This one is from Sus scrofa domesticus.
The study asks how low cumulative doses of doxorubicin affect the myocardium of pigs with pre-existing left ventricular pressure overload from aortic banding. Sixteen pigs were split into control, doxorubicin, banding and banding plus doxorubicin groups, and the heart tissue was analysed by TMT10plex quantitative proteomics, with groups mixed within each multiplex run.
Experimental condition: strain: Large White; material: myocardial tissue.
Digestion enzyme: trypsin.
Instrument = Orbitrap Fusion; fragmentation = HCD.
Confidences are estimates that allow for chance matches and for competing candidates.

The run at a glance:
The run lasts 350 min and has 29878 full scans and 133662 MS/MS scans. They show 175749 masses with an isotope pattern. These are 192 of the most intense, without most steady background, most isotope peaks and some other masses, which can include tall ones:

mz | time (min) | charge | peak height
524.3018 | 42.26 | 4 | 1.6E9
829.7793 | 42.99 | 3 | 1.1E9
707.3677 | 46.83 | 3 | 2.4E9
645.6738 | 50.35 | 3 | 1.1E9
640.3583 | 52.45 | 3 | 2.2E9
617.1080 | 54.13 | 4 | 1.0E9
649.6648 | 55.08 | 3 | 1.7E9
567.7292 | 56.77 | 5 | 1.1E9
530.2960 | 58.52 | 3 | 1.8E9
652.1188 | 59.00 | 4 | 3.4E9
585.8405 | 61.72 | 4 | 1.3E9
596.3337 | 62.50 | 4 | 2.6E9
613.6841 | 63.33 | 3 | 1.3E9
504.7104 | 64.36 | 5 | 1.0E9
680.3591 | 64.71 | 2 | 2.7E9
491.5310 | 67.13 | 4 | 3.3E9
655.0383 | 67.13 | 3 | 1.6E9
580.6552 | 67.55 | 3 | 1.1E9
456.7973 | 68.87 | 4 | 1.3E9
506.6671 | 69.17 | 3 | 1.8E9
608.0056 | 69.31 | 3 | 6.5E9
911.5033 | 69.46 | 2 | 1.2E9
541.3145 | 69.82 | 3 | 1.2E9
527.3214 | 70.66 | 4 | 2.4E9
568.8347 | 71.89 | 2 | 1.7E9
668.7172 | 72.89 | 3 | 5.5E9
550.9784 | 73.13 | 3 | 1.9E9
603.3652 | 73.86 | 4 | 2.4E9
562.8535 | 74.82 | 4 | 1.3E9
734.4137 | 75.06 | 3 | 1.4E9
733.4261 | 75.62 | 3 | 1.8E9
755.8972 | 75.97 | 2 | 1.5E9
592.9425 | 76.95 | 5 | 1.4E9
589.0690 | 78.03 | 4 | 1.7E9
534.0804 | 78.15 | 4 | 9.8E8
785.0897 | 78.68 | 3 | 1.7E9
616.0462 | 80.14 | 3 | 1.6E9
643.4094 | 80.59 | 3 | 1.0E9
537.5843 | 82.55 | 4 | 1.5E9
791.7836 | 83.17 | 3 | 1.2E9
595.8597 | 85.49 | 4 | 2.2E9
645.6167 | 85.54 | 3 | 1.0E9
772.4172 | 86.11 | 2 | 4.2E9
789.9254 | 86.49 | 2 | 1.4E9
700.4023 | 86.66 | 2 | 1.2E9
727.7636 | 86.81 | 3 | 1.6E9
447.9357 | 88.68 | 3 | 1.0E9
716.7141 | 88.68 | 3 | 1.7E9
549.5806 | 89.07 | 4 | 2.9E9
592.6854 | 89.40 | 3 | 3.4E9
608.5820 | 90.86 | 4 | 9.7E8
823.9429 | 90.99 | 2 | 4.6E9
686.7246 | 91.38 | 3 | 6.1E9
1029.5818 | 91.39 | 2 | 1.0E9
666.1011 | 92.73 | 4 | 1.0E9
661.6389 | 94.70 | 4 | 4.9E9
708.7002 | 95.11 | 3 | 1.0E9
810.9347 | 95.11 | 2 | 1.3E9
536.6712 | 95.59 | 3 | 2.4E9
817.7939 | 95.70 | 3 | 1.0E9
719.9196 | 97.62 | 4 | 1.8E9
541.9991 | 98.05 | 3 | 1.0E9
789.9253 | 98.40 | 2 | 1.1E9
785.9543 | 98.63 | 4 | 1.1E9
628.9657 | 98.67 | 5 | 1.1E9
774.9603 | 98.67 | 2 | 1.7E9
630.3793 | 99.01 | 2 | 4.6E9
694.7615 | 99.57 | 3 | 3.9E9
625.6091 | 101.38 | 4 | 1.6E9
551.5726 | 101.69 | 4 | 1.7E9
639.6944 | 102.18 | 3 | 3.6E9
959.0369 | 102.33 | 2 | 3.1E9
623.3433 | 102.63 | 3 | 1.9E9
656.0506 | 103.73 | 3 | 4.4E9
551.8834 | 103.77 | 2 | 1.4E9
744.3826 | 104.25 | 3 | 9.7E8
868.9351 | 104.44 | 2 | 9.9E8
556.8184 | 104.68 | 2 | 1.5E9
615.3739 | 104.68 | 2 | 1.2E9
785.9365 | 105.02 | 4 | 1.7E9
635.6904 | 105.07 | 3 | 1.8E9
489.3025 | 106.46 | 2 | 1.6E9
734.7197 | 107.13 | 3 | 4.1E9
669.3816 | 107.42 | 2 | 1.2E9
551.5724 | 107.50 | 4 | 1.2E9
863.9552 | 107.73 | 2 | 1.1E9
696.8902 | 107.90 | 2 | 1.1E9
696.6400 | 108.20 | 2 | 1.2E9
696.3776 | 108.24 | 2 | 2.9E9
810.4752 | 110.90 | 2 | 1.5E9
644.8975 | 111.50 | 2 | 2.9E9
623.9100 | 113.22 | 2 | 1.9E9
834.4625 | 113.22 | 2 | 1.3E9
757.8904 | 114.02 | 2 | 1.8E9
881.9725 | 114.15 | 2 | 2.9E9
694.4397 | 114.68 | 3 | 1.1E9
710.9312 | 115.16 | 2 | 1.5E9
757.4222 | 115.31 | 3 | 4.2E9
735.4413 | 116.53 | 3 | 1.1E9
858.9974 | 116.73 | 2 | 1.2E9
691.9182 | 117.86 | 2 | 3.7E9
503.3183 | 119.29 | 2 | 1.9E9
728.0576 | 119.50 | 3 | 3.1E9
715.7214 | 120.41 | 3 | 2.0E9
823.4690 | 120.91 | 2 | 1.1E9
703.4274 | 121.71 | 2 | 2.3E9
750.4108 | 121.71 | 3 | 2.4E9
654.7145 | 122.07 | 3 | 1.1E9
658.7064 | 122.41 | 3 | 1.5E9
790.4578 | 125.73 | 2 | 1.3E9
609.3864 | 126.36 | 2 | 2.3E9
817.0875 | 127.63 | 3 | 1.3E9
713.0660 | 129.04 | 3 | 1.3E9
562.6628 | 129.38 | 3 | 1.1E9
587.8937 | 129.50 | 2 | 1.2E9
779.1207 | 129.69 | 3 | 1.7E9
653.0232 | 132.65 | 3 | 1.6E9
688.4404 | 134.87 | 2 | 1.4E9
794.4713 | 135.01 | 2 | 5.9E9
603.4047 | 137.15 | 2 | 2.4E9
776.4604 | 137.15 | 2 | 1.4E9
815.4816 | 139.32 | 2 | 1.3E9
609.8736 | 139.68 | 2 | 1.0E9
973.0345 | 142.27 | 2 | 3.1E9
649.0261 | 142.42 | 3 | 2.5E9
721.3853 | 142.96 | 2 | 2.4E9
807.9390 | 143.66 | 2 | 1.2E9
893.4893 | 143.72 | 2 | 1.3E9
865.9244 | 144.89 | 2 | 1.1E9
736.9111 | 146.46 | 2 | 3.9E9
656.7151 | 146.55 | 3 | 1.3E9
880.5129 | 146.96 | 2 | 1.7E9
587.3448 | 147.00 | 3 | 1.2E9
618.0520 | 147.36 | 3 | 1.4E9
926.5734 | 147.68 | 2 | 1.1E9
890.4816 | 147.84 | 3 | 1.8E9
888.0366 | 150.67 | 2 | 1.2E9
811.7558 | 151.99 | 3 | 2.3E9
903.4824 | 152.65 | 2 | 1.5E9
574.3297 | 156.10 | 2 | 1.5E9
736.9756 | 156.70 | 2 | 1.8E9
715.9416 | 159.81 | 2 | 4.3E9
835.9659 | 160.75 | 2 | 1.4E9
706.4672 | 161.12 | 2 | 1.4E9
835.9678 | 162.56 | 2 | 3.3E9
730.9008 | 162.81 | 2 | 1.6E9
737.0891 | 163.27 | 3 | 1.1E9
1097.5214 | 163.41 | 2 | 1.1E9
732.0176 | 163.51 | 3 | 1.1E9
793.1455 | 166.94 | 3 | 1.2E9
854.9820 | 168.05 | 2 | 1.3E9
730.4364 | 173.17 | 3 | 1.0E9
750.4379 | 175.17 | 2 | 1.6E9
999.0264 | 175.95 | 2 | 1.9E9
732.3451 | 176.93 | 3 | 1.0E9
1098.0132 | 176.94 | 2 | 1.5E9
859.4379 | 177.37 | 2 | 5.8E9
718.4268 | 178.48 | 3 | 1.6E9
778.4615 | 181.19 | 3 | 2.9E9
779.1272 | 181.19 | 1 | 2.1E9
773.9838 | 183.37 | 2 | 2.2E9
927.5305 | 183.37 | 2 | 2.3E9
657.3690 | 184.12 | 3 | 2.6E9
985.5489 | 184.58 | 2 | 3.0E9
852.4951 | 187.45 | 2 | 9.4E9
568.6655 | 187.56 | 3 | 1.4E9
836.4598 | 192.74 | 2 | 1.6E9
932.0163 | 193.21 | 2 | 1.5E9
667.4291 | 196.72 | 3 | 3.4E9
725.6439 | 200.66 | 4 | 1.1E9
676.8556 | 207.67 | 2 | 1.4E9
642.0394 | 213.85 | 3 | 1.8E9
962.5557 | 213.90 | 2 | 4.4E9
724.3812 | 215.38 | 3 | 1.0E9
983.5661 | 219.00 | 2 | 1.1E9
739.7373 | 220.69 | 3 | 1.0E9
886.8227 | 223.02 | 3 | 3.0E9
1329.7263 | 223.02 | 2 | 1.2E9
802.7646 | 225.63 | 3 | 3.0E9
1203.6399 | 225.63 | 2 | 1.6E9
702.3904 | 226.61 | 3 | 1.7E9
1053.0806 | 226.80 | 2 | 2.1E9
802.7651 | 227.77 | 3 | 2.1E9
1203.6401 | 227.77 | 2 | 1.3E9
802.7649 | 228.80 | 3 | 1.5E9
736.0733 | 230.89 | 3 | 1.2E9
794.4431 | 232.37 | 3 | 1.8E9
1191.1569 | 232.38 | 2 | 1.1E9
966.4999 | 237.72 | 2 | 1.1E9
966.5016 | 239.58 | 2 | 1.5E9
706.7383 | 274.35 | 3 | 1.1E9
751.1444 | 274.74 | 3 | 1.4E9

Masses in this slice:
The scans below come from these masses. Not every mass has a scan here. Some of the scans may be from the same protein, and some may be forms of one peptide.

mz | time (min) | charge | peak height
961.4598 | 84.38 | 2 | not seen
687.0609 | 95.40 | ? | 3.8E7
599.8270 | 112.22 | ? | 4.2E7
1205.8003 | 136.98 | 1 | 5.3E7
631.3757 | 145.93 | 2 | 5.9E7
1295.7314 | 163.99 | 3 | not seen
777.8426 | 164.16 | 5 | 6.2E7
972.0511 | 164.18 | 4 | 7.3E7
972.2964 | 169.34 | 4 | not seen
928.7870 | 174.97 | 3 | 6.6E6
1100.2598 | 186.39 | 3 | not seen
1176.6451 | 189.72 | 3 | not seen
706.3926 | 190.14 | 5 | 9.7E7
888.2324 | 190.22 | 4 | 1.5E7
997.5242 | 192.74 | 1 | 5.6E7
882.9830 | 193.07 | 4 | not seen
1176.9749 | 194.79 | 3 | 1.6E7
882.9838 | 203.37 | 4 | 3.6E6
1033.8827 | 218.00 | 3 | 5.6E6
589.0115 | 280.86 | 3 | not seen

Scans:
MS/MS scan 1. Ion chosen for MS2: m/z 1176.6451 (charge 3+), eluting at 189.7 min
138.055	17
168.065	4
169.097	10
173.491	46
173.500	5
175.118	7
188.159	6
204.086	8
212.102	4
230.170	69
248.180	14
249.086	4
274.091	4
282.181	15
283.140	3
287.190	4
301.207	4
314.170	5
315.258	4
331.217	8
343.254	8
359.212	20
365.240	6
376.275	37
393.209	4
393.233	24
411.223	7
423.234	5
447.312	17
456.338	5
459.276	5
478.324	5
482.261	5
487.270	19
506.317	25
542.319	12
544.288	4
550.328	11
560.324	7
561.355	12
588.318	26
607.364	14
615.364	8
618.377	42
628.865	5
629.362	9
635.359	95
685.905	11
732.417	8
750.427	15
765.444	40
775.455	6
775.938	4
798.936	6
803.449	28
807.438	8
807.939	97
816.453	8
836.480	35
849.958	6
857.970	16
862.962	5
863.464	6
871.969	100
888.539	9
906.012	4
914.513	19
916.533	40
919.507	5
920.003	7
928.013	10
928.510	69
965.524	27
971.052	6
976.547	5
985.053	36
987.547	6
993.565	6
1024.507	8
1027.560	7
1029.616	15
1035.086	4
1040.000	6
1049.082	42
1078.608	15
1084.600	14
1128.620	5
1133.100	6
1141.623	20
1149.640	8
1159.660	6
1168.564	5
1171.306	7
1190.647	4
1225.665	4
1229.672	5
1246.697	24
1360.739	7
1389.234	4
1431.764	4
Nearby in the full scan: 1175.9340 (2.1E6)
Peaks accounted for:
- y1 +K[+229.1629], 376.275
- y2 +A, 447.312
- y3 +N, 561.355
- y4 +G, 618.377
- y5 +F, 765.444
- y6 +A, 836.480
- y7 +E, 965.524
- y8 +L, 1078.608
- y9 +A, 1149.640
- y10 +P, 1246.697
- y11 +N, 1360.739
- b1 +[+229.1629]-E, 359.212
- b2 +Q, 487.270
- b3 +T, 588.318
- b6^2+ +PGK[+229.1629], 550.328
- b8^2+ +GT, 629.362
- b9^2+ +L, 685.905
- b10^2+ +E, 750.427
- b11^2+ +D, 807.939
- b12^2+ +Q, 871.969
- b13^2+ +I, 928.510
- b14^2+ +I, 985.053
- b15^2+ +Q, 1049.082
- b16^2+ +A, 1084.600
- b17^2+ +N, 1141.623
- b19^2+ +PA, 1225.665
- y10-NH3, 1229.672
- b11-H2O^2+, 798.936
- b12-H2O^2+, 862.962
- b13-H2O^2+, 919.507
- b13-NH3^2+, 920.003
- b14-NH3^2+, 976.547
- b17-NH3^2+, 1133.100
- a1, 331.217
- a2, 459.276
- a3, 560.324
- internal-PA, 169.097
- internal-NP, 212.102
- internal-PAL, 282.181
- internal-ANP, 283.140
- internal-ALE, 314.170
- internal-PALE, 411.223
- internal-PALEA, 482.261
- intact tag, 230.170
- b12-H2O^2+ iso1, 863.464
Peptide call: [+229.1629]-EQTPGK[+229.1629]GTLEDQIIQANPALEAFGNAK[+229.1629]
Confidence: 99%

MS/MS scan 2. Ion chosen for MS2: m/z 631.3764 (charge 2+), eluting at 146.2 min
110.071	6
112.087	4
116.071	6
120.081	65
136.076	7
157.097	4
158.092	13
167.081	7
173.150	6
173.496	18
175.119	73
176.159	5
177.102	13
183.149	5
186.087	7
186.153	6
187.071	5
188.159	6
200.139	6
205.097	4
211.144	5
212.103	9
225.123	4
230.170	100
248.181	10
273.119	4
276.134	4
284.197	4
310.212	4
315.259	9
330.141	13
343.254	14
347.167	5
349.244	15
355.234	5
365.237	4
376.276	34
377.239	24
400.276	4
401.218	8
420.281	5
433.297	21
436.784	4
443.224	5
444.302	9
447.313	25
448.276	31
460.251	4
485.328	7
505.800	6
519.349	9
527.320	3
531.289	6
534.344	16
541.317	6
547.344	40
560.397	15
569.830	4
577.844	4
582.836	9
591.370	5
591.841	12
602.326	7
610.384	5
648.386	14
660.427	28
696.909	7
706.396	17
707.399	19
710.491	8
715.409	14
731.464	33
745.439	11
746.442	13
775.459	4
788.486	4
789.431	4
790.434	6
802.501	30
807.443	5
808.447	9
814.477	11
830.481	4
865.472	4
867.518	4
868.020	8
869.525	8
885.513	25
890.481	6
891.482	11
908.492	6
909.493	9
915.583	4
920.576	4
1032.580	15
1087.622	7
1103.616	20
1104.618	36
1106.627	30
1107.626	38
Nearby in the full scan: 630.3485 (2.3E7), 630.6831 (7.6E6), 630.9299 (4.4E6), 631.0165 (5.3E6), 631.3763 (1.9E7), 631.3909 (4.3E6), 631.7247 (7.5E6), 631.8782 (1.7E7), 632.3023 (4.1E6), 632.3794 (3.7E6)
Peaks accounted for:
- y1 +R, 175.119
- y3 +GD, 347.167
- y4 +I, 460.251
- y5 +A, 531.289
- y6 +A, 602.326
- y7 +I, 715.409
- y8 +V, 814.477
- y9 +A, 885.513
- b1 +[+229.1629]-F, 377.239
- b2 +A, 448.276
- b3 +V, 547.344
- b4 +I, 660.427
- b5 +A, 731.464
- b6 +A, 802.501
- b7 +I, 915.583
- y1-NH3, 158.092
- y2-NH3, 273.119
- y3-NH3, 330.141
- y4-NH3, 443.224
- a1, 349.244
- a2, 420.281
- a3, 519.349
- internal-AVI, 284.197
- internal-AVIA, 355.234
- immonium R-NH3, 112.087
- immonium F, 120.081
- intact tag, 230.170
Peptide call: [+229.1629]-FAVIAAIGDR
Confidence: 99%

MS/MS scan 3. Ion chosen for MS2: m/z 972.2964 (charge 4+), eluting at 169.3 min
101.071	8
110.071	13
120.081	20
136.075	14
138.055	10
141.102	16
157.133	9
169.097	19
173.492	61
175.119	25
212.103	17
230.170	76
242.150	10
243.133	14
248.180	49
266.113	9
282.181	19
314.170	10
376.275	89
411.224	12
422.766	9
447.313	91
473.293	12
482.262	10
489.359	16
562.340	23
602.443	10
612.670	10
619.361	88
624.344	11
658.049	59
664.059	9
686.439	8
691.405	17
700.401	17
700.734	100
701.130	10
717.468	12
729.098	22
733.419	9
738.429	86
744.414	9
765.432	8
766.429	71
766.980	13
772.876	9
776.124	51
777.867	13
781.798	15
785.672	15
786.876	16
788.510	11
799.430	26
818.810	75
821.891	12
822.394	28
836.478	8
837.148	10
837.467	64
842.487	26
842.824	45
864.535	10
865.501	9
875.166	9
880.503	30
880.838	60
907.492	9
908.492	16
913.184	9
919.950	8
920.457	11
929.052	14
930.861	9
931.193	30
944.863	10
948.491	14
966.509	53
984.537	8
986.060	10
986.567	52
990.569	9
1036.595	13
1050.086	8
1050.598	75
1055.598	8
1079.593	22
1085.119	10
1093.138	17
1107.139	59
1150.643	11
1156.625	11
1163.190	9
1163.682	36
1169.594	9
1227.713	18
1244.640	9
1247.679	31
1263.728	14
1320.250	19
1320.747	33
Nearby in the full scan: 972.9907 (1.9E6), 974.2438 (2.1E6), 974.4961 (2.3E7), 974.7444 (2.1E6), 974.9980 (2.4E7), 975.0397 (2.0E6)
Peaks accounted for:
- y1 +K[+229.1629], 376.275
- y2 +A, 447.313
- y3 +N[+0.9840], 562.340
- y4 +G, 619.361
- y5 +F, 766.429
- y6 +A, 837.467
- y7 +E, 966.509
- y8 +L, 1079.593
- y10 +PA, 1247.679
- y10^2+, 624.344
- b3^2+ +[+229.1629]-K[+229.1629]EQ, 422.766
- b4^2+ +T, 473.293
- b10^2+, 864.535
- b11^2+ +E, 929.052
- b12^2+ +D, 986.567
- b12^3+, 658.049
- b13^2+ +Q, 1050.598
- b13^3+, 700.734
- b14^2+ +I, 1107.139
- b14^3+, 738.429
- b15^2+ +I, 1163.682
- b15^3+, 776.124
- b16^2+ +Q, 1227.713
- b16^3+, 818.810
- b17^3+ +A, 842.487
- b18^2+ +N, 1320.250
- b18^3+, 880.503
- y7-H2O, 948.491
- internal-PA-CO, 141.102
- internal-PA, 169.097
- internal-NP, 212.103
- internal-QI, 242.150
- internal-LE, 243.133
- internal-PAL, 282.181
- internal-ALE, 314.170
- internal-PALE, 411.224
- internal-PALEA, 482.262
- immonium Q, 101.071
- immonium F, 120.081
- intact tag, 230.170
- b17^3+ iso1, 842.824
- b18^3+ iso1, 880.838
- b18^2+ iso1, 1320.747
Peptide call: [+229.1629]-K[+229.1629]EQTPGK[+229.1629]GTLEDQIIQANPALEAFGN[+0.9840]AK[+229.1629]
Confidence: 99%

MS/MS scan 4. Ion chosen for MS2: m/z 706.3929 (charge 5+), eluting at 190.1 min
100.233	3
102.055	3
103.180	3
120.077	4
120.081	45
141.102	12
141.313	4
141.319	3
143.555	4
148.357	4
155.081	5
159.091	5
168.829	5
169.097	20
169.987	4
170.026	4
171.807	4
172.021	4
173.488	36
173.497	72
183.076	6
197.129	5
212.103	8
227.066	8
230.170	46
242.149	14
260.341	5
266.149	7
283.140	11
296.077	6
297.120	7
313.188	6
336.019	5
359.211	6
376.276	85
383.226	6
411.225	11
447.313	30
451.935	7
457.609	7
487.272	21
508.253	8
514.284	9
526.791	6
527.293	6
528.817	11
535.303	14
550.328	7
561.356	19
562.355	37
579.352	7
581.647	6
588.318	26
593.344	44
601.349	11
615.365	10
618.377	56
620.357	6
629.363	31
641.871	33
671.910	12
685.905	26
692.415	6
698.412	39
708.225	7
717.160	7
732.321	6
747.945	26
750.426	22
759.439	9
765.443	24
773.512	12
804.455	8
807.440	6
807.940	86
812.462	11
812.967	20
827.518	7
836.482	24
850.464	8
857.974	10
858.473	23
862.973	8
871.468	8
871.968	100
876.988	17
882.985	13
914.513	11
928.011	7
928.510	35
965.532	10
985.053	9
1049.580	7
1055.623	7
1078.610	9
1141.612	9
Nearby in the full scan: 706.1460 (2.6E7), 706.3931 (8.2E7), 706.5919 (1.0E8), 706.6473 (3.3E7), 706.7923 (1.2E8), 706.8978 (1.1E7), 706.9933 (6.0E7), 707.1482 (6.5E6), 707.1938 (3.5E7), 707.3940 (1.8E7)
The same neutral mass as scan 1, in a different charge state and at about the same time. The peaks in common include that scan's y1, y2, y3, y4, y5, y6, y7 and y8.
Peaks accounted for:
- y1 +K[+229.1629], 376.276
- y2 +A, 447.313
- y3 +N, 561.356
- y4 +G, 618.377
- y5 +F, 765.443
- y5^2+, 383.226
- y6 +A, 836.482
- y7 +E, 965.532
- y8 +L, 1078.610
- b1 +[+229.1629]-E, 359.211
- b2 +Q, 487.272
- b3 +T, 588.318
- b6^2+ +PGK[+229.1629], 550.328
- b8^2+ +GT, 629.363
- b9^2+ +L, 685.905
- b10^2+ +E, 750.426
- b11^2+ +D, 807.940
- b12^2+ +Q, 871.968
- b13^2+ +I, 928.510
- b14^2+ +I, 985.053
- b17^2+ +QAN, 1141.612
- y4-NH3, 601.349
- b8-H2O^2+, 620.357
- internal-PA-CO, 141.102
- internal-PG, 155.081
- internal-PA, 169.097
- internal-NP, 212.103
- internal-QI, 242.149
- internal-ANP, 283.140
- internal-IQA, 313.188
- internal-PALE, 411.225
- immonium E, 102.055
- immonium F, 120.081
- intact tag, 230.170
Peptide call: [+229.1629]-EQTPGK[+229.1629]GTLEDQIIQANPALEAFGNAK[+229.1629]
Confidence: 99%

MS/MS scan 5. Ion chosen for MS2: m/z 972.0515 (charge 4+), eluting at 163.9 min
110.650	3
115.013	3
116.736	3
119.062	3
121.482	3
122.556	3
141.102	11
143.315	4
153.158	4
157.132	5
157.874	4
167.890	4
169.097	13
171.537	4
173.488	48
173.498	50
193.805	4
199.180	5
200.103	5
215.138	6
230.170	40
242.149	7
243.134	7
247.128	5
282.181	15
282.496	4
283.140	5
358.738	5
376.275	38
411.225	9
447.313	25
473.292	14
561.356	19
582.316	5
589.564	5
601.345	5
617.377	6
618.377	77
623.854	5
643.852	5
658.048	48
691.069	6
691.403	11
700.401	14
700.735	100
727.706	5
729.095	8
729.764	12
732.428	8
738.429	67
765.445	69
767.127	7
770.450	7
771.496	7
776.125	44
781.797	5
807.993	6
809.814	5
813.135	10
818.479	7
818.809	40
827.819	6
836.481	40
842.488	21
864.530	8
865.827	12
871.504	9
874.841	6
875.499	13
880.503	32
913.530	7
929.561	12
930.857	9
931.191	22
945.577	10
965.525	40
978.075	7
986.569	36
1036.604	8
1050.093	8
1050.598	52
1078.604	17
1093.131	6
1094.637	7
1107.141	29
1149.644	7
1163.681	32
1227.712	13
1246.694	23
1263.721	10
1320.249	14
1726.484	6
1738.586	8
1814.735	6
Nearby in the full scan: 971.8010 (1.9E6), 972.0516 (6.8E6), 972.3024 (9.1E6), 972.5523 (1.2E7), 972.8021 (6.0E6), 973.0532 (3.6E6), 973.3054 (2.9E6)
Relative to scan 3, the neutral mass is about 0.98 Da lighter. Recurring here: that scan's b15^3+, b16^2+, b16^3+, b17^3+, b18^2+, b18^3+, y1 and y2. Moved by the same mass: scan 3's y3 to 561.356, y4 to 618.377, y5 to 765.445, y6 to 836.481, y7 to 965.525.
Peaks accounted for:
- y1 +K[+229.1629], 376.275
- y2 +A, 447.313
- y3 +N, 561.356
- y4 +G, 618.377
- y5 +F, 765.445
- y6 +A, 836.481
- y7 +E, 965.525
- y8 +L, 1078.604
- y9 +A, 1149.644
- y10 +P, 1246.694
- y10^2+, 623.854
- b2^2+ +[+229.1629]-K[+229.1629]E, 358.738
- b4 +QT, 945.577
- b4^2+, 473.292
- b9^2+, 807.993
- b10^2+ +L, 864.530
- b12^2+ +ED, 986.569
- b12^3+, 658.048
- b13^2+ +Q, 1050.598
- b13^3+, 700.735
- b14^2+ +I, 1107.141
- b14^3+, 738.429
- b15^2+ +I, 1163.681
- b15^3+, 776.125
- b16^2+ +Q, 1227.712
- b16^3+, 818.809
- b17^3+ +A, 842.488
- b18^2+ +N, 1320.249
- b18^3+, 880.503
- y4-NH3, 601.345
- internal-PA-CO, 141.102
- internal-PA, 169.097
- internal-QA, 200.103
- internal-TL, 215.138
- internal-QI, 242.149
- internal-LE, 243.134
- internal-PAL, 282.181
- internal-ANP, 283.140
- internal-PALE, 411.225
- intact tag, 230.170
Peptide call: [+229.1629]-K[+229.1629]EQTPGK[+229.1629]GTLEDQIIQANPALEAFGNAK[+229.1629]
Confidence: 99%

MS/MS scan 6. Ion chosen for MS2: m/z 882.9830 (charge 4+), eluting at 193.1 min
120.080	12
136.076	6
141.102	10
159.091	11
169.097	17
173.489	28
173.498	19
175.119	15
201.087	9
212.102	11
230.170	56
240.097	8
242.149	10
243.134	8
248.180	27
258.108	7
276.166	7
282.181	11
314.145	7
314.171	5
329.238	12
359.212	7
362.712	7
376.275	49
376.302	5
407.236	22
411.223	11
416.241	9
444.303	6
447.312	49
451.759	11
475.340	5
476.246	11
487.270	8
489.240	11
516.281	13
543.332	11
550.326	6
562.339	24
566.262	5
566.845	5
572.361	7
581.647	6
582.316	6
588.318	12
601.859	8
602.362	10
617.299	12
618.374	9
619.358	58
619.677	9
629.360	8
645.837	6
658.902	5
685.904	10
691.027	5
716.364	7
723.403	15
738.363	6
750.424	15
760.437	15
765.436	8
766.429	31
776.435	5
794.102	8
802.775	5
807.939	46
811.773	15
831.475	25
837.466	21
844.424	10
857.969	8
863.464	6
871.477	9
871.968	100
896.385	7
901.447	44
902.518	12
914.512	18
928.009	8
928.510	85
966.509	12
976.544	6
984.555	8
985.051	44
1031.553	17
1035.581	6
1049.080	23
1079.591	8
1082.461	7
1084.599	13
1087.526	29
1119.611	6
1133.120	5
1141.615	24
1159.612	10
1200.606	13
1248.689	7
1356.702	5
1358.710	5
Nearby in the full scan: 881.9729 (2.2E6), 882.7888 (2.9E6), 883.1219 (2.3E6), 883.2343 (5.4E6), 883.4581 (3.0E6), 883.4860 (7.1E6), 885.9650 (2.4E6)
Against scan 4, this peptide measures about 0.97 Da heavier. Recurring here: scan 4's b10^2+, b11^2+, b12^2+, b13^2+, b14^2+, b17^2+, y1 and y2. Shifted by that mass: scan 4's y3 to 562.339, y4 to 619.358, y5 to 766.429, y6 to 837.466, y7 to 966.509.
Peaks accounted for:
- y1 +K[+229.1629], 376.275
- y2 +A, 447.312
- y3 +N[+0.9840], 562.339
- y4 +G, 619.358
- y5 +F, 766.429
- y6 +A, 837.466
- y7 +E, 966.509
- y8 +L, 1079.591
- b1 +[+229.1629]-E, 359.212
- b2 +Q, 487.270
- b3 +T, 588.318
- b6^2+ +PGK[+229.1629], 550.326
- b8^2+ +GT, 629.360
- b9^2+ +L, 685.904
- b10^2+ +E, 750.424
- b11^2+ +D, 807.939
- b12^2+ +Q, 871.968
- b13^2+ +I, 928.510
- b14^2+ +I, 985.051
- b15^2+ +Q, 1049.080
- b16^2+ +A, 1084.599
- b17^2+ +N, 1141.615
- b14-NH3^2+, 976.544
- internal-PA-CO, 141.102
- internal-PA, 169.097
- internal-EA, 201.087
- internal-NP, 212.102
- internal-QI, 242.149
- internal-LE, 243.134
- internal-PAL, 282.181
- internal-QAN, 314.145
- internal-ALE, 314.171
- internal-PALE, 411.223
- immonium F, 120.080
- intact tag, 230.170
Peptide call: [+229.1629]-EQTPGK[+229.1629]GTLEDQIIQANPALEAFGN[+0.9840]AK[+229.1629]
Confidence: 99%

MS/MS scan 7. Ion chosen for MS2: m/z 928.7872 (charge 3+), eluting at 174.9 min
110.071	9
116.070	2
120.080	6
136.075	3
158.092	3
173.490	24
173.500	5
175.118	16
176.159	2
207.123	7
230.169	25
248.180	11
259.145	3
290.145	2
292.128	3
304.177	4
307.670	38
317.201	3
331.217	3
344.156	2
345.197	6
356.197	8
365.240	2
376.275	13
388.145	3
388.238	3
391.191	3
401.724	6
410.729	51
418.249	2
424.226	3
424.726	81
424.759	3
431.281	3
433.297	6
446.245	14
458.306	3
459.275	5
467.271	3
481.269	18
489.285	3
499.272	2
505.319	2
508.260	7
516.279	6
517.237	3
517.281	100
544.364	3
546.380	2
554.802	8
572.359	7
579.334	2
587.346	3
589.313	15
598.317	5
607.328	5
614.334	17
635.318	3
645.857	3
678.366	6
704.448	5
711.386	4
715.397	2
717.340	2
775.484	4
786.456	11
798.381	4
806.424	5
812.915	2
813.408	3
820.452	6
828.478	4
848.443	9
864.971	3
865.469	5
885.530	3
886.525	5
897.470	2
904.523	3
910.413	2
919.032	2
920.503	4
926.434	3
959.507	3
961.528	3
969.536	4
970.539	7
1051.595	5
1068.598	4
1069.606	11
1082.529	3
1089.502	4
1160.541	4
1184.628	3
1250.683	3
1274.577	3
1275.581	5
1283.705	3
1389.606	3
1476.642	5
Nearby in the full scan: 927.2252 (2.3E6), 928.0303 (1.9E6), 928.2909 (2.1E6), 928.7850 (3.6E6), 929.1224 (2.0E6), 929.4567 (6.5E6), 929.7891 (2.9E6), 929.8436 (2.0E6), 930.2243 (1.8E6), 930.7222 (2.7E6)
Peaks accounted for:
- y1 +R, 175.118
- y2 +D, 290.145
- y3 +T, 391.191
- y5 +ML, 635.318
- y6 +Y, 798.381
- y7 +Q, 926.434
- y8 +Y, 1089.502
- y9 +A, 1160.541
- y10 +N, 1274.577
- y11 +D, 1389.606
- y12 +S, 1476.642
- b1 +[+229.1629]-S, 317.201
- b2 +E, 446.245
- b3 +A, 517.281
- b4 +P, 614.334
- b5 +P, 711.386
- b6 +H, 848.443
- b6^2+, 424.726
- b7 +I, 961.528
- b7^2+, 481.269
- b8^2+ +F, 554.802
- b9^2+ +S, 598.317
- b13^2+, 812.915
- y1-NH3, 158.092
- b3-H2O, 499.272
- b9-H2O^2+, 589.313
- b10-H2O^2+, 645.857
- a2, 418.249
- a3, 489.285
- a6, 820.452
- internal-YQ, 292.128
- internal-SDNA, 388.145
- immonium H, 110.071
- immonium F, 120.080
- immonium Y, 136.075
- intact tag, 230.169
Peptide call: [+229.1629]-SEAPPHIFSISDNAYQYMLTDR
Confidence: 99%
Likely also present: [+229.1629]-DYVAQFEASALGK[+229.1629] (2+), giving y1 376.275, y2 433.297, b2 508.260, y3 546.380, b3 607.328, b4 678.366, y5 704.448, y6 775.484, b5 806.424, y7 904.523, y8 1051.595, b7 1082.529

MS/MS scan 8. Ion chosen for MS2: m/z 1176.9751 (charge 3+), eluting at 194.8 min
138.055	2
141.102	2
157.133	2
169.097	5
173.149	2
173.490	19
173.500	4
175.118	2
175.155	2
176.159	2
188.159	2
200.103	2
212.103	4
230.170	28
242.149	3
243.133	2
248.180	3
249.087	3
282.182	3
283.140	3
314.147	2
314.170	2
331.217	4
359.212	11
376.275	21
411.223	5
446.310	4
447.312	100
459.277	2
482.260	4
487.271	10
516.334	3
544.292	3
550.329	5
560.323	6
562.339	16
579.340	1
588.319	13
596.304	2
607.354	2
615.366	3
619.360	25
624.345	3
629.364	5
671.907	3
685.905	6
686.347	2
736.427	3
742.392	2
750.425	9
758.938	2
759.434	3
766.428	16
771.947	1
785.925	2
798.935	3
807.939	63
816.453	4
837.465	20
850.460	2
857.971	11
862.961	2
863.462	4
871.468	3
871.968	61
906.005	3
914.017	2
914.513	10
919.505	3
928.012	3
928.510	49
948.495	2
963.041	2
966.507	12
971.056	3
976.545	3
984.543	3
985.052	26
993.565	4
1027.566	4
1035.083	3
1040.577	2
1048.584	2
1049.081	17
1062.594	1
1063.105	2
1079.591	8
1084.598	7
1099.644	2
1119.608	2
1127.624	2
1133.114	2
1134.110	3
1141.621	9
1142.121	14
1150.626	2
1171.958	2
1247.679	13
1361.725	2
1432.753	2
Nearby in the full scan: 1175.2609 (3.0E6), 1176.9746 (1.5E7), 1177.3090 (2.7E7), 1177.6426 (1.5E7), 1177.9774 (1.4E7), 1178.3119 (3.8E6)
Same neutral mass as scan 6, in a different charge state, but 2 min later. Recurring here: scan 6's y1, y2, y3, y4, y5, y6, y7 and y8.
Peaks accounted for:
- y1 +K[+229.1629], 376.275
- y2 +A, 447.312
- y3 +N[+0.9840], 562.339
- y4 +G, 619.360
- y5 +F, 766.428
- y6 +A, 837.465
- y7 +E, 966.507
- y8 +L, 1079.591
- y9 +A, 1150.626
- y10 +P, 1247.679
- y10^2+, 624.345
- y11 +N, 1361.725
- y12 +A, 1432.753
- b1 +[+229.1629]-E, 359.212
- b2 +Q, 487.271
- b3 +T, 588.319
- b5 +PG, 742.392
- b6 +K[+229.1629], 1099.644
- b6^2+, 550.329
- b8^2+ +GT, 629.364
- b9^2+ +L, 685.905
- b10^2+ +E, 750.425
- b11^2+ +D, 807.939
- b12^2+ +Q, 871.968
- b13^2+ +I, 928.510
- b14^2+ +I, 985.052
- b15^2+ +Q, 1049.081
- b16^2+ +A, 1084.598
- b17^2+ +N, 1141.621
- y7-H2O, 948.495
- b11-H2O^2+, 798.935
- b12-H2O^2+, 862.961
- b12-NH3^2+, 863.462
- b13-H2O^2+, 919.505
- b14-NH3^2+, 976.545
- b15-NH3^2+, 1040.577
- b17-NH3^2+, 1133.114
- a1, 331.217
- a2, 459.277
- a3, 560.323
- internal-PA-CO, 141.102
- internal-PA, 169.097
- internal-QA, 200.103
- internal-NP, 212.103
- internal-QI, 242.149
- internal-LE, 243.133
- internal-PAL, 282.182
- internal-ANP, 283.140
- internal-QAN, 314.147
- internal-ALE, 314.170
- internal-PALE, 411.223
- internal-PALEA, 482.260
- internal-K[+229.1629]GT, 516.334
- intact tag, 230.170
- b17^2+ iso1, 1142.121
Peptide call: [+229.1629]-EQTPGK[+229.1629]GTLEDQIIQANPALEAFGN[+0.9840]AK[+229.1629]
Confidence: 99%

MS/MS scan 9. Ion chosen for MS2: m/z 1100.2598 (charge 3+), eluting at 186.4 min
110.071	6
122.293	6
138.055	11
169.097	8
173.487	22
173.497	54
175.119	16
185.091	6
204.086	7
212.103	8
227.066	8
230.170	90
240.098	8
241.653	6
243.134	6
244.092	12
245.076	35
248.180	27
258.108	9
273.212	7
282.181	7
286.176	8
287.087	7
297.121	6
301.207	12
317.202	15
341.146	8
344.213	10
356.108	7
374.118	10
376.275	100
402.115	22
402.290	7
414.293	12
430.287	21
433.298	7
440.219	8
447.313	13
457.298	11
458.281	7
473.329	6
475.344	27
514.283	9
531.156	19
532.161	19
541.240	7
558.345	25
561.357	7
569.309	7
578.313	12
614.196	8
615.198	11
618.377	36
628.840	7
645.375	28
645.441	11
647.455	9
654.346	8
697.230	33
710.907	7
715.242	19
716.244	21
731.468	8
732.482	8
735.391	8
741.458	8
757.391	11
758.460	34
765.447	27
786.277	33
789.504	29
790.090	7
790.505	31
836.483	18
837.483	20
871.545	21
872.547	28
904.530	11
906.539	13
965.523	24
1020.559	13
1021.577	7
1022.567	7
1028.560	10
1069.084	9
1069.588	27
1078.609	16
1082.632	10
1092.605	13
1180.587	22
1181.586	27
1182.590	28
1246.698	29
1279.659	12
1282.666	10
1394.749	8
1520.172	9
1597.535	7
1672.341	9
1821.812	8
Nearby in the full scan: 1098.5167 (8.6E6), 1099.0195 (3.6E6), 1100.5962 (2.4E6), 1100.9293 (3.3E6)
Relative to scan 1, the neutral mass is about 229.16 Da lighter. Shared peaks include scan 1's y2, y3, y4, y5, y6, y7, y8 and y10. Shifted by that mass, divided by the ion's charge: that scan's b2 to 258.108, b12^2+ to 757.391.
Peaks accounted for:
- y1 +K[+229.1629], 376.275
- y2 +A, 447.313
- y3 +N, 561.357
- y4 +G, 618.377
- y5 +F, 765.447
- y6 +A, 836.483
- y7 +E, 965.523
- y8 +L, 1078.609
- y10 +PA, 1246.698
- b2 +EQ, 258.108
- b8, 1028.560
- b12^2+, 757.391
- y2-NH3, 430.287
- b2-H2O, 240.098
- b3-H2O, 341.146
- internal-PAL, 282.181
- intact tag, 230.170
Peptide call: EQTPGK[+229.1629]GTLEDQIIQANPALEAFGNAK[+229.1629]
Confidence: 90%

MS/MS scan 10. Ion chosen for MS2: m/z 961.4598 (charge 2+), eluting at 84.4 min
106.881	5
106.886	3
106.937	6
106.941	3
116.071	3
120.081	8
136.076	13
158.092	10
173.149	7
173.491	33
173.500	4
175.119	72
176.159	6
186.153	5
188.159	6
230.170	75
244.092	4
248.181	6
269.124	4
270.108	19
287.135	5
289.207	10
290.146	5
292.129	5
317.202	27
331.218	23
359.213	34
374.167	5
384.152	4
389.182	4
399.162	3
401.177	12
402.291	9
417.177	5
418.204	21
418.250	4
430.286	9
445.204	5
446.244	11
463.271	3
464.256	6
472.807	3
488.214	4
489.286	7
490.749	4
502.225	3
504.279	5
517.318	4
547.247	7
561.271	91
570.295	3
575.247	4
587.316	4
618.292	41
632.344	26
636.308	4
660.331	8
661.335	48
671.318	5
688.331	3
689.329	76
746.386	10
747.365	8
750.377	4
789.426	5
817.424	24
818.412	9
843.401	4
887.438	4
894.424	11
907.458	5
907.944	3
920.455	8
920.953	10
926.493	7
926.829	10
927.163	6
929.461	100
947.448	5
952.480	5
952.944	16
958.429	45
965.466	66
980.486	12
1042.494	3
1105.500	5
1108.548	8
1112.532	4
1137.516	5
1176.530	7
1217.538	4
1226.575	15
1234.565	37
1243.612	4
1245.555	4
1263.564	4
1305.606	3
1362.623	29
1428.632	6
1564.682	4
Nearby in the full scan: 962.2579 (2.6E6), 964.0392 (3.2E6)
Compared with scan 7, the neutral mass is about 862.43 Da lighter. Recurring here: that scan's b1, y1 and y2.
Peaks accounted for:
- y1 +R, 175.119
- y2 +D, 290.146
- y4 +LT, 504.279
- y8, 1105.500
- y9 +A, 1176.530
- b1 +[+229.1629]-S, 317.202
- b2 +I, 430.286
- b3 +S, 517.318
- b4 +D, 632.344
- b5 +N, 746.386
- b6 +A, 817.424
- b7 +Y, 980.486
- b8 +Q, 1108.548
- y1-NH3, 158.092
- y3-NH3, 374.167
- y5-CH4SO, 587.316
- y6-CH4SO, 750.377
- y9-CH4SO, 1112.532
- y10-CH4SO, 1226.575
- y12-CH4SO, 1428.632
- a1, 289.207
- a2, 402.291
- a6, 789.426
- precursor-CH4SO^2+, 929.461
- precursor-NH3^2+, 952.944
- immonium Y, 136.076
- intact tag, 230.170
Peptide call: [+229.1629]-SISDNAYQYM[+15.9949]LTDR
Confidence: 99%

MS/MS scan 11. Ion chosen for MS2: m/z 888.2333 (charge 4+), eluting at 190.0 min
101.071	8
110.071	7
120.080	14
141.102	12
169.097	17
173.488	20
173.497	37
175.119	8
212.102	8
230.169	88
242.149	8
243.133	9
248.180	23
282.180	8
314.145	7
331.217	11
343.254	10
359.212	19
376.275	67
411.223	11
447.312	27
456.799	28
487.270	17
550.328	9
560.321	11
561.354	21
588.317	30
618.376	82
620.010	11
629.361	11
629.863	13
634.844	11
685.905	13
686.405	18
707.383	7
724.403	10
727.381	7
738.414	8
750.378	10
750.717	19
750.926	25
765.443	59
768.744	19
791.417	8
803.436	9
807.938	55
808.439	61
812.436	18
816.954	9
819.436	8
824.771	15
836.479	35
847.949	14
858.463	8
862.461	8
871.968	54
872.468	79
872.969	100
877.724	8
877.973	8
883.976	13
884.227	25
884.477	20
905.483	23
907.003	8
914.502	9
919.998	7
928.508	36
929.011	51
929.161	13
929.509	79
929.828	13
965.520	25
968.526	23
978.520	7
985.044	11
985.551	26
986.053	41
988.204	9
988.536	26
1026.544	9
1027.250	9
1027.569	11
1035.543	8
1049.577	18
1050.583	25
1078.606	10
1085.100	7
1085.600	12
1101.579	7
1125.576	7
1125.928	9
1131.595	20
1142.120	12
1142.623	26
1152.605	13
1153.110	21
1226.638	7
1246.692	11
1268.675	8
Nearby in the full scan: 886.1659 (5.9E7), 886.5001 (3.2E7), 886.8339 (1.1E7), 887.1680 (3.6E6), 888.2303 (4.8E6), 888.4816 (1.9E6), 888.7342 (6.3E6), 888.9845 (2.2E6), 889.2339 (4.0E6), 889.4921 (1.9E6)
Peaks accounted for: none
Peptide call: unknown

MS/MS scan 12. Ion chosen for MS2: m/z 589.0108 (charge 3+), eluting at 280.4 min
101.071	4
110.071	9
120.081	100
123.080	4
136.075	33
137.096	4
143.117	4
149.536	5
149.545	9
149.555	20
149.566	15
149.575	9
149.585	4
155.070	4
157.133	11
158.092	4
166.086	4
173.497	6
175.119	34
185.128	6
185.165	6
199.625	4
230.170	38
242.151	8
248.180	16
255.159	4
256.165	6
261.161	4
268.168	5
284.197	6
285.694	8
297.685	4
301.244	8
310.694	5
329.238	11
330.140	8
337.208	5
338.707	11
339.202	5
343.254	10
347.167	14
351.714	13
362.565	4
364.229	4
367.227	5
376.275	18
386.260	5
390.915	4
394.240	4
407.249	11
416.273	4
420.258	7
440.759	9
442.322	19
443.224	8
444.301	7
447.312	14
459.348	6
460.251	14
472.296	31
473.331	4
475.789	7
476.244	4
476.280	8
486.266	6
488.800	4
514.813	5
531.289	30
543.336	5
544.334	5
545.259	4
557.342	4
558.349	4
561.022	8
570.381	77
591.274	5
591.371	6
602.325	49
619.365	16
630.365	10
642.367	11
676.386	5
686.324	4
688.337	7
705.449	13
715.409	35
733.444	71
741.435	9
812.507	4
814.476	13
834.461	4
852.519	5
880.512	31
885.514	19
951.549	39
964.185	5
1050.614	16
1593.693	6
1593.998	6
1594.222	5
Compared with scan 2, the neutral mass is about 503.27 Da heavier. The peaks in common include scan 2's y1, y3, y4, y5, y6, y7, y8 and y9. Shifted by that mass: that scan's b1 to 880.512 (b5 here), b2 to 951.549 (b6 here), b3 to 1050.614 (b7 here).
Peaks accounted for:
- y1 +R, 175.119
- y3 +GD, 347.167
- y4 +I, 460.251
- y5 +A, 531.289
- y6 +A, 602.325
- y7 +I, 715.409
- y8 +V, 814.476
- y9 +A, 885.514
- b1 +[+229.1629]-V, 329.238
- b2 +I, 442.322
- b3 +Q, 570.381
- b4 +Y, 733.444
- b5 +F, 880.512
- b6 +A, 951.549
- b7 +V, 1050.614
- y1-NH3, 158.092
- y3-NH3, 330.140
- y4-NH3, 443.224
- a1, 301.244
- a4, 705.449
- a5, 852.519
- internal-IA-CO, 157.133
- internal-IA, 185.128
- internal-IQ, 242.151
- internal-IAA, 256.165
- internal-AVI, 284.197
- immonium Q, 101.071
- immonium F, 120.081
- immonium Y, 136.075
- intact tag, 230.170
Peptide call: [+229.1629]-VIQYFAVIAAIGDR
Confidence: 99%

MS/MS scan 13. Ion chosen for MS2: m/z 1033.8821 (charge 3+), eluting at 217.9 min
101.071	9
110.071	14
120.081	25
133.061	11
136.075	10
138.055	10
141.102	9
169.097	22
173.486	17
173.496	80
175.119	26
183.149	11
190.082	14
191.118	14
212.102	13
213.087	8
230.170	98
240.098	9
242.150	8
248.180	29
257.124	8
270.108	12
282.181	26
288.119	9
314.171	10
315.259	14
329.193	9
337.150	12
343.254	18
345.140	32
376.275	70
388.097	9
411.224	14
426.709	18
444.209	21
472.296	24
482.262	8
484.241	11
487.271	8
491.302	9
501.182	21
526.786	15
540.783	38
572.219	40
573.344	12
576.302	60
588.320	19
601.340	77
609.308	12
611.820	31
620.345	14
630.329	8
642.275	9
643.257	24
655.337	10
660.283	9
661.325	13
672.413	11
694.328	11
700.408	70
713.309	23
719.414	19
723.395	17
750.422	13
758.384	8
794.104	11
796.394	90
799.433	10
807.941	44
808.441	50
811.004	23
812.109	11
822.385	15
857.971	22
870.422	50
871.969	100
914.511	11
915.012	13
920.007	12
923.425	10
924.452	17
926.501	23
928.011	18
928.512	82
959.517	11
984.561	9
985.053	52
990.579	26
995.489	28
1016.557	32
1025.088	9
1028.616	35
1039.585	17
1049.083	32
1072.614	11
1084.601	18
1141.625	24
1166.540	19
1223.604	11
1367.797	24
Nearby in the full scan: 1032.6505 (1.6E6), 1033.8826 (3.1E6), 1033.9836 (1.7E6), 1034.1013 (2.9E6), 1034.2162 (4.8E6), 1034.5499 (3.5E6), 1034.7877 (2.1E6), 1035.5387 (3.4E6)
Against scan 1, this peptide measures about 428.29 Da lighter. Recurring here: scan 1's b10^2+, b11^2+, b12^2+, b13^2+, b14^2+, b15^2+, b16^2+ and b17^2+. Moved by the same mass: that scan's y3 to 133.061 (y1 here), y4 to 190.082 (y2 here), y5 to 337.150 (y3 here).
Peaks accounted for:
- y1 +N, 133.061
- y2 +G, 190.082
- y3 +F, 337.150
- b2 +[+229.1629]-EQ, 487.271
- b3 +T, 588.320
- b10^2+, 750.422
- b11^2+ +D, 807.941
- b12^2+ +Q, 871.969
- b13^2+ +I, 928.512
- b14^2+ +I, 985.053
- b15^2+ +Q, 1049.083
- b16^2+ +A, 1084.601
- b17^2+ +N, 1141.625
- b11-NH3^2+, 799.433
- internal-PAL, 282.181
- internal-ALE, 314.171
- internal-PALE, 411.224
- internal-PALEA, 482.262
- immonium Q, 101.071
- immonium F, 120.081
- intact tag, 230.170
- b11^2+ iso1, 808.441
Peptide call: [+229.1629]-EQTPGK[+229.1629]GTLEDQIIQANPALEAFGN
Confidence: 99%

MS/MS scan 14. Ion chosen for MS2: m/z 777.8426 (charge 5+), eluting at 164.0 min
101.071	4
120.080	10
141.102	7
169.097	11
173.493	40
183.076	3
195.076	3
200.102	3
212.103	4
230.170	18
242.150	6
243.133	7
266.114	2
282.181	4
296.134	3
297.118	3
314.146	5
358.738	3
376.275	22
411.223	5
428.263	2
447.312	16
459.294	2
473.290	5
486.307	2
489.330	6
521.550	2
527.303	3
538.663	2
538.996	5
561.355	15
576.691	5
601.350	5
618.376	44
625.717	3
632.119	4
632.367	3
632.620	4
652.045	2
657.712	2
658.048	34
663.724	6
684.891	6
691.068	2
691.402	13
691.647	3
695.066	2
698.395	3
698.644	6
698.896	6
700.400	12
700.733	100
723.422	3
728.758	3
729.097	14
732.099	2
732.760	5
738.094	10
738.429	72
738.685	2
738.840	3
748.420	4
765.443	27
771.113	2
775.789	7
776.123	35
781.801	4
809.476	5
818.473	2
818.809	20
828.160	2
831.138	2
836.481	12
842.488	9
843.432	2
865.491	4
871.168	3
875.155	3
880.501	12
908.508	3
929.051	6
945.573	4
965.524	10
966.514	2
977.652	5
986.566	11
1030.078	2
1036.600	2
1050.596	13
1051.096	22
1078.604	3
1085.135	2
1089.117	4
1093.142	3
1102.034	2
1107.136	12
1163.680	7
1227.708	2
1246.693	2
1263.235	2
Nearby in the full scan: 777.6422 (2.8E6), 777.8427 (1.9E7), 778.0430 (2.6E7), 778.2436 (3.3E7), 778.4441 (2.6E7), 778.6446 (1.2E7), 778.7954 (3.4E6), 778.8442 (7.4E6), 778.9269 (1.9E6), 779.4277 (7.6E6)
The same neutral mass as scan 5, in a different charge state and at about the same time. Shared peaks include that scan's y2, y3, y4, y5, y6, y7, y8 and y10.
Peaks accounted for:
- y1 +K[+229.1629], 376.275
- y2 +A, 447.312
- y3 +N, 561.355
- y4 +G, 618.376
- y5 +F, 765.443
- y6 +A, 836.481
- y7 +E, 965.524
- y8 +L, 1078.604
- y10 +PA, 1246.693
- b2^2+ +[+229.1629]-K[+229.1629]E, 358.738
- b4 +QT, 945.573
- b4^2+, 473.290
- b7^3+ +PGK[+229.1629], 486.307
- b9^3+ +GT, 538.996
- b10^3+ +L, 576.691
- b11^2+ +E, 929.051
- b12^2+ +D, 986.566
- b12^3+, 658.048
- b13^2+ +Q, 1050.596
- b13^3+, 700.733
- b14^2+ +I, 1107.136
- b14^3+, 738.429
- b15^2+ +I, 1163.680
- b15^3+, 776.123
- b16^2+ +Q, 1227.708
- b16^3+, 818.809
- b17^2+ +A, 1263.235
- b17^3+, 842.488
- b18^3+ +N, 880.501
- y4-NH3, 601.350
- y5-NH3, 748.420
- internal-PA-CO, 141.102
- internal-PA, 169.097
- internal-QA, 200.102
- internal-NP, 212.103
- internal-QI, 242.150
- internal-LE, 243.133
- internal-PAL, 282.181
- internal-QAN, 314.146
- internal-PALE, 411.223
- immonium Q, 101.071
- immonium F, 120.080
- intact tag, 230.170
- b13^2+ iso1, 1051.096
Peptide call: [+229.1629]-K[+229.1629]EQTPGK[+229.1629]GTLEDQIIQANPALEAFGNAK[+229.1629]
Confidence: 99%

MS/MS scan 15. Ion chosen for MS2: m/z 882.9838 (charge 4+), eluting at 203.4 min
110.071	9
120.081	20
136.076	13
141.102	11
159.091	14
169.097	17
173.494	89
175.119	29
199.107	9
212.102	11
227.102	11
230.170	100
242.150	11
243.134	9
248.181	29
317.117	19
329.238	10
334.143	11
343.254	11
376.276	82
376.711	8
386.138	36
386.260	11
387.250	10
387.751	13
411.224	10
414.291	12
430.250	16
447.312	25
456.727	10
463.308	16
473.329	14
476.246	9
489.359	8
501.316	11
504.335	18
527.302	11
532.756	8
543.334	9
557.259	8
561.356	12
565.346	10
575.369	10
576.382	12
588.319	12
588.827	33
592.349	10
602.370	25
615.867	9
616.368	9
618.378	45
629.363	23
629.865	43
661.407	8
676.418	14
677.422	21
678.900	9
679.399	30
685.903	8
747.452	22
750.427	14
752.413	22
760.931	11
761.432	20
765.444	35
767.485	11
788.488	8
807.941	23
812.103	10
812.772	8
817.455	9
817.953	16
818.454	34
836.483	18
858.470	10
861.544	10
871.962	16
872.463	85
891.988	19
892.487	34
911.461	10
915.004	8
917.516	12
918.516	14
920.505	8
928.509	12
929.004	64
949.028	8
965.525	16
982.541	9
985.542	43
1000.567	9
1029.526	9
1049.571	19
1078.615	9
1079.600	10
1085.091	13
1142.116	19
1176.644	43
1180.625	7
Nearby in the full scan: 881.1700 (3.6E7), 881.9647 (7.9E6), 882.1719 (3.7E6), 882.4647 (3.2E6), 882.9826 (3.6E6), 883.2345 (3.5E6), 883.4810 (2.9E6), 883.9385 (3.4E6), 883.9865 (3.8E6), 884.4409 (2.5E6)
Same neutral mass as scan 8, in a different charge state, but 9 min later. A modification may sit on another residue here, which would move the fragments between the two sites. The peaks in common include scan 8's b3, b8^2+, b9^2+, b10^2+, b11^2+, y1 and y2.
Peaks accounted for:
- y1 +K[+229.1629], 376.276
- y2 +A, 447.312
- y3 +N, 561.356
- y4 +G, 618.378
- y5 +F, 765.444
- y6 +A, 836.483
- y7 +E, 965.525
- y8 +L, 1078.615
- b3 +[+229.1629]-EQT, 588.319
- b8^2+, 629.363
- b9^2+ +L, 685.903
- b10^2+ +E, 750.427
- b11^2+ +D, 807.941
- b12^2+ +Q[+0.9840], 872.463
- b13^2+ +I, 929.004
- b14^2+ +I, 985.542
- b15^2+ +Q, 1049.571
- b16^2+ +A, 1085.091
- b17^2+ +N, 1142.116
- y16-H2O^2+, 949.028
- internal-PALE, 411.224
- immonium F, 120.081
- intact tag, 230.170
Peptide call: [+229.1629]-EQTPGK[+229.1629]GTLEDQ[+0.9840]IIQANPALEAFGNAK[+229.1629]
Confidence: 90%
Could also be: [+229.1629]-EQTPGK[+229.1629]GTLEDQIIQ[+0.9840]ANPALEAFGNAK[+229.1629] (5%)

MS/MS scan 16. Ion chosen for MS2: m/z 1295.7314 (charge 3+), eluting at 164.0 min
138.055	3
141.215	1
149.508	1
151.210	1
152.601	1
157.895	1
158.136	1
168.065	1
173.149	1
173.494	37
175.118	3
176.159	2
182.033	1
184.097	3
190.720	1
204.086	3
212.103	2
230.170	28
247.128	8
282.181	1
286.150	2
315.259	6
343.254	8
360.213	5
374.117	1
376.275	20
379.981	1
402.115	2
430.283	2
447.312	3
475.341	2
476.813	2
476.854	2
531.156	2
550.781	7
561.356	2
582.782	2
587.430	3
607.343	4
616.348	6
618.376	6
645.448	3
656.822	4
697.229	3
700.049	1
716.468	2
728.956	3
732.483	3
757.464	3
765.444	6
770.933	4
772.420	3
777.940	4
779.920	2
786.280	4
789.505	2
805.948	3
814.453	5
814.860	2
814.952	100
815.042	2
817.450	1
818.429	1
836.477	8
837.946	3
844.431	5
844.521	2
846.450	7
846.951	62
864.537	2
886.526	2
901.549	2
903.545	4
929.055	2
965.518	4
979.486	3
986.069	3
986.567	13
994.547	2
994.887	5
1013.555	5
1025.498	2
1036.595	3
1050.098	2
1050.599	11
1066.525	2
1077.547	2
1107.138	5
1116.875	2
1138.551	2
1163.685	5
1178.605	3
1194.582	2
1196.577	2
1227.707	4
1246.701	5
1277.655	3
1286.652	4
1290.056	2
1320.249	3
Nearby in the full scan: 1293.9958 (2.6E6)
Same neutral mass as scan 14, in a different charge state and at about the same time. The peaks in common include that scan's y1, y2, y3, y4, y5, y6, y7 and y10.
Peaks accounted for:
- y1 +K[+229.1629], 376.275
- y2 +A, 447.312
- y3 +N, 561.356
- y4 +G, 618.376
- y5 +F, 765.444
- y6 +A, 836.477
- y7 +E, 965.518
- y10 +PAL, 1246.701
- b1 +[+229.1629]-K[+229.1629], 587.430
- b2 +E, 716.468
- b3 +Q, 844.521
- b7^2+, 728.956
- b8^2+ +G, 757.464
- b10^2+ +TL, 864.537
- b11^2+ +E, 929.055
- b12^2+ +D, 986.567
- b13^2+ +Q, 1050.599
- b14^2+ +I, 1107.138
- b15^2+ +I, 1163.685
- b16^2+ +Q, 1227.707
- b18^2+ +AN, 1320.249
- y2-NH3, 430.283
- precursor-NH3^3+, 1290.056
- internal-PAL, 282.181
- intact tag, 230.170
Peptide call: [+229.1629]-K[+229.1629]EQTPGK[+229.1629]GTLEDQIIQANPALEAFGNAK[+229.1629]
Confidence: 99%

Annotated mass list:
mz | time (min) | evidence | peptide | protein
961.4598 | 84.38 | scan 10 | [+229.1629]-SISDNAYQYM[+15.9949]LTDR | MYH7
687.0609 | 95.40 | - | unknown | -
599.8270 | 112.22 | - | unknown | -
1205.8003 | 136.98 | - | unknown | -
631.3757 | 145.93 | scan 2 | [+229.1629]-FAVIAAIGDR | MYH7
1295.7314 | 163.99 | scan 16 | [+229.1629]-K[+229.1629]EQTPGK[+229.1629]GTLEDQIIQANPALEAFGNAK[+229.1629] | MYH7
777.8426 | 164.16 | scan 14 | [+229.1629]-K[+229.1629]EQTPGK[+229.1629]GTLEDQIIQANPALEAFGNAK[+229.1629] | MYH7
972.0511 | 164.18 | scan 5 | [+229.1629]-K[+229.1629]EQTPGK[+229.1629]GTLEDQIIQANPALEAFGNAK[+229.1629] | MYH7
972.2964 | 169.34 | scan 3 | [+229.1629]-K[+229.1629]EQTPGK[+229.1629]GTLEDQIIQANPALEAFGN[+0.9840]AK[+229.1629] | MYH7
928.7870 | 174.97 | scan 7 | [+229.1629]-SEAPPHIFSISDNAYQYMLTDR | MYH7
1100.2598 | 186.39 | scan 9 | EQTPGK[+229.1629]GTLEDQIIQANPALEAFGNAK[+229.1629] | MYH7
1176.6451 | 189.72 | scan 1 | [+229.1629]-EQTPGK[+229.1629]GTLEDQIIQANPALEAFGNAK[+229.1629] | MYH7
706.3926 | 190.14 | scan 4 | [+229.1629]-EQTPGK[+229.1629]GTLEDQIIQANPALEAFGNAK[+229.1629] | MYH7
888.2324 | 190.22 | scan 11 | unknown | -
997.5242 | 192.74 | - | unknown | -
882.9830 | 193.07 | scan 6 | [+229.1629]-EQTPGK[+229.1629]GTLEDQIIQANPALEAFGN[+0.9840]AK[+229.1629] | MYH7
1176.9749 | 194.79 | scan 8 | [+229.1629]-EQTPGK[+229.1629]GTLEDQIIQANPALEAFGN[+0.9840]AK[+229.1629] | MYH7
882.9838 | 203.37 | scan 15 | [+229.1629]-EQTPGK[+229.1629]GTLEDQ[+0.9840]IIQANPALEAFGNAK[+229.1629] (site uncertain) | MYH7
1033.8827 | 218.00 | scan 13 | [+229.1629]-EQTPGK[+229.1629]GTLEDQIIQANPALEAFGN | MYH7
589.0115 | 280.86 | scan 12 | [+229.1629]-VIQYFAVIAAIGDR | MYH7

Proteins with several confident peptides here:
- Scans 1, 2, 3, 4, 5, 6, 7, 8, 9, 10, 12, 13, 14, 15 and 16: 7 peptides of Myosin-7 (MYH7, P79293). These scans cover residues 148-169, 191-204 and 207-234 of its 1935 residues.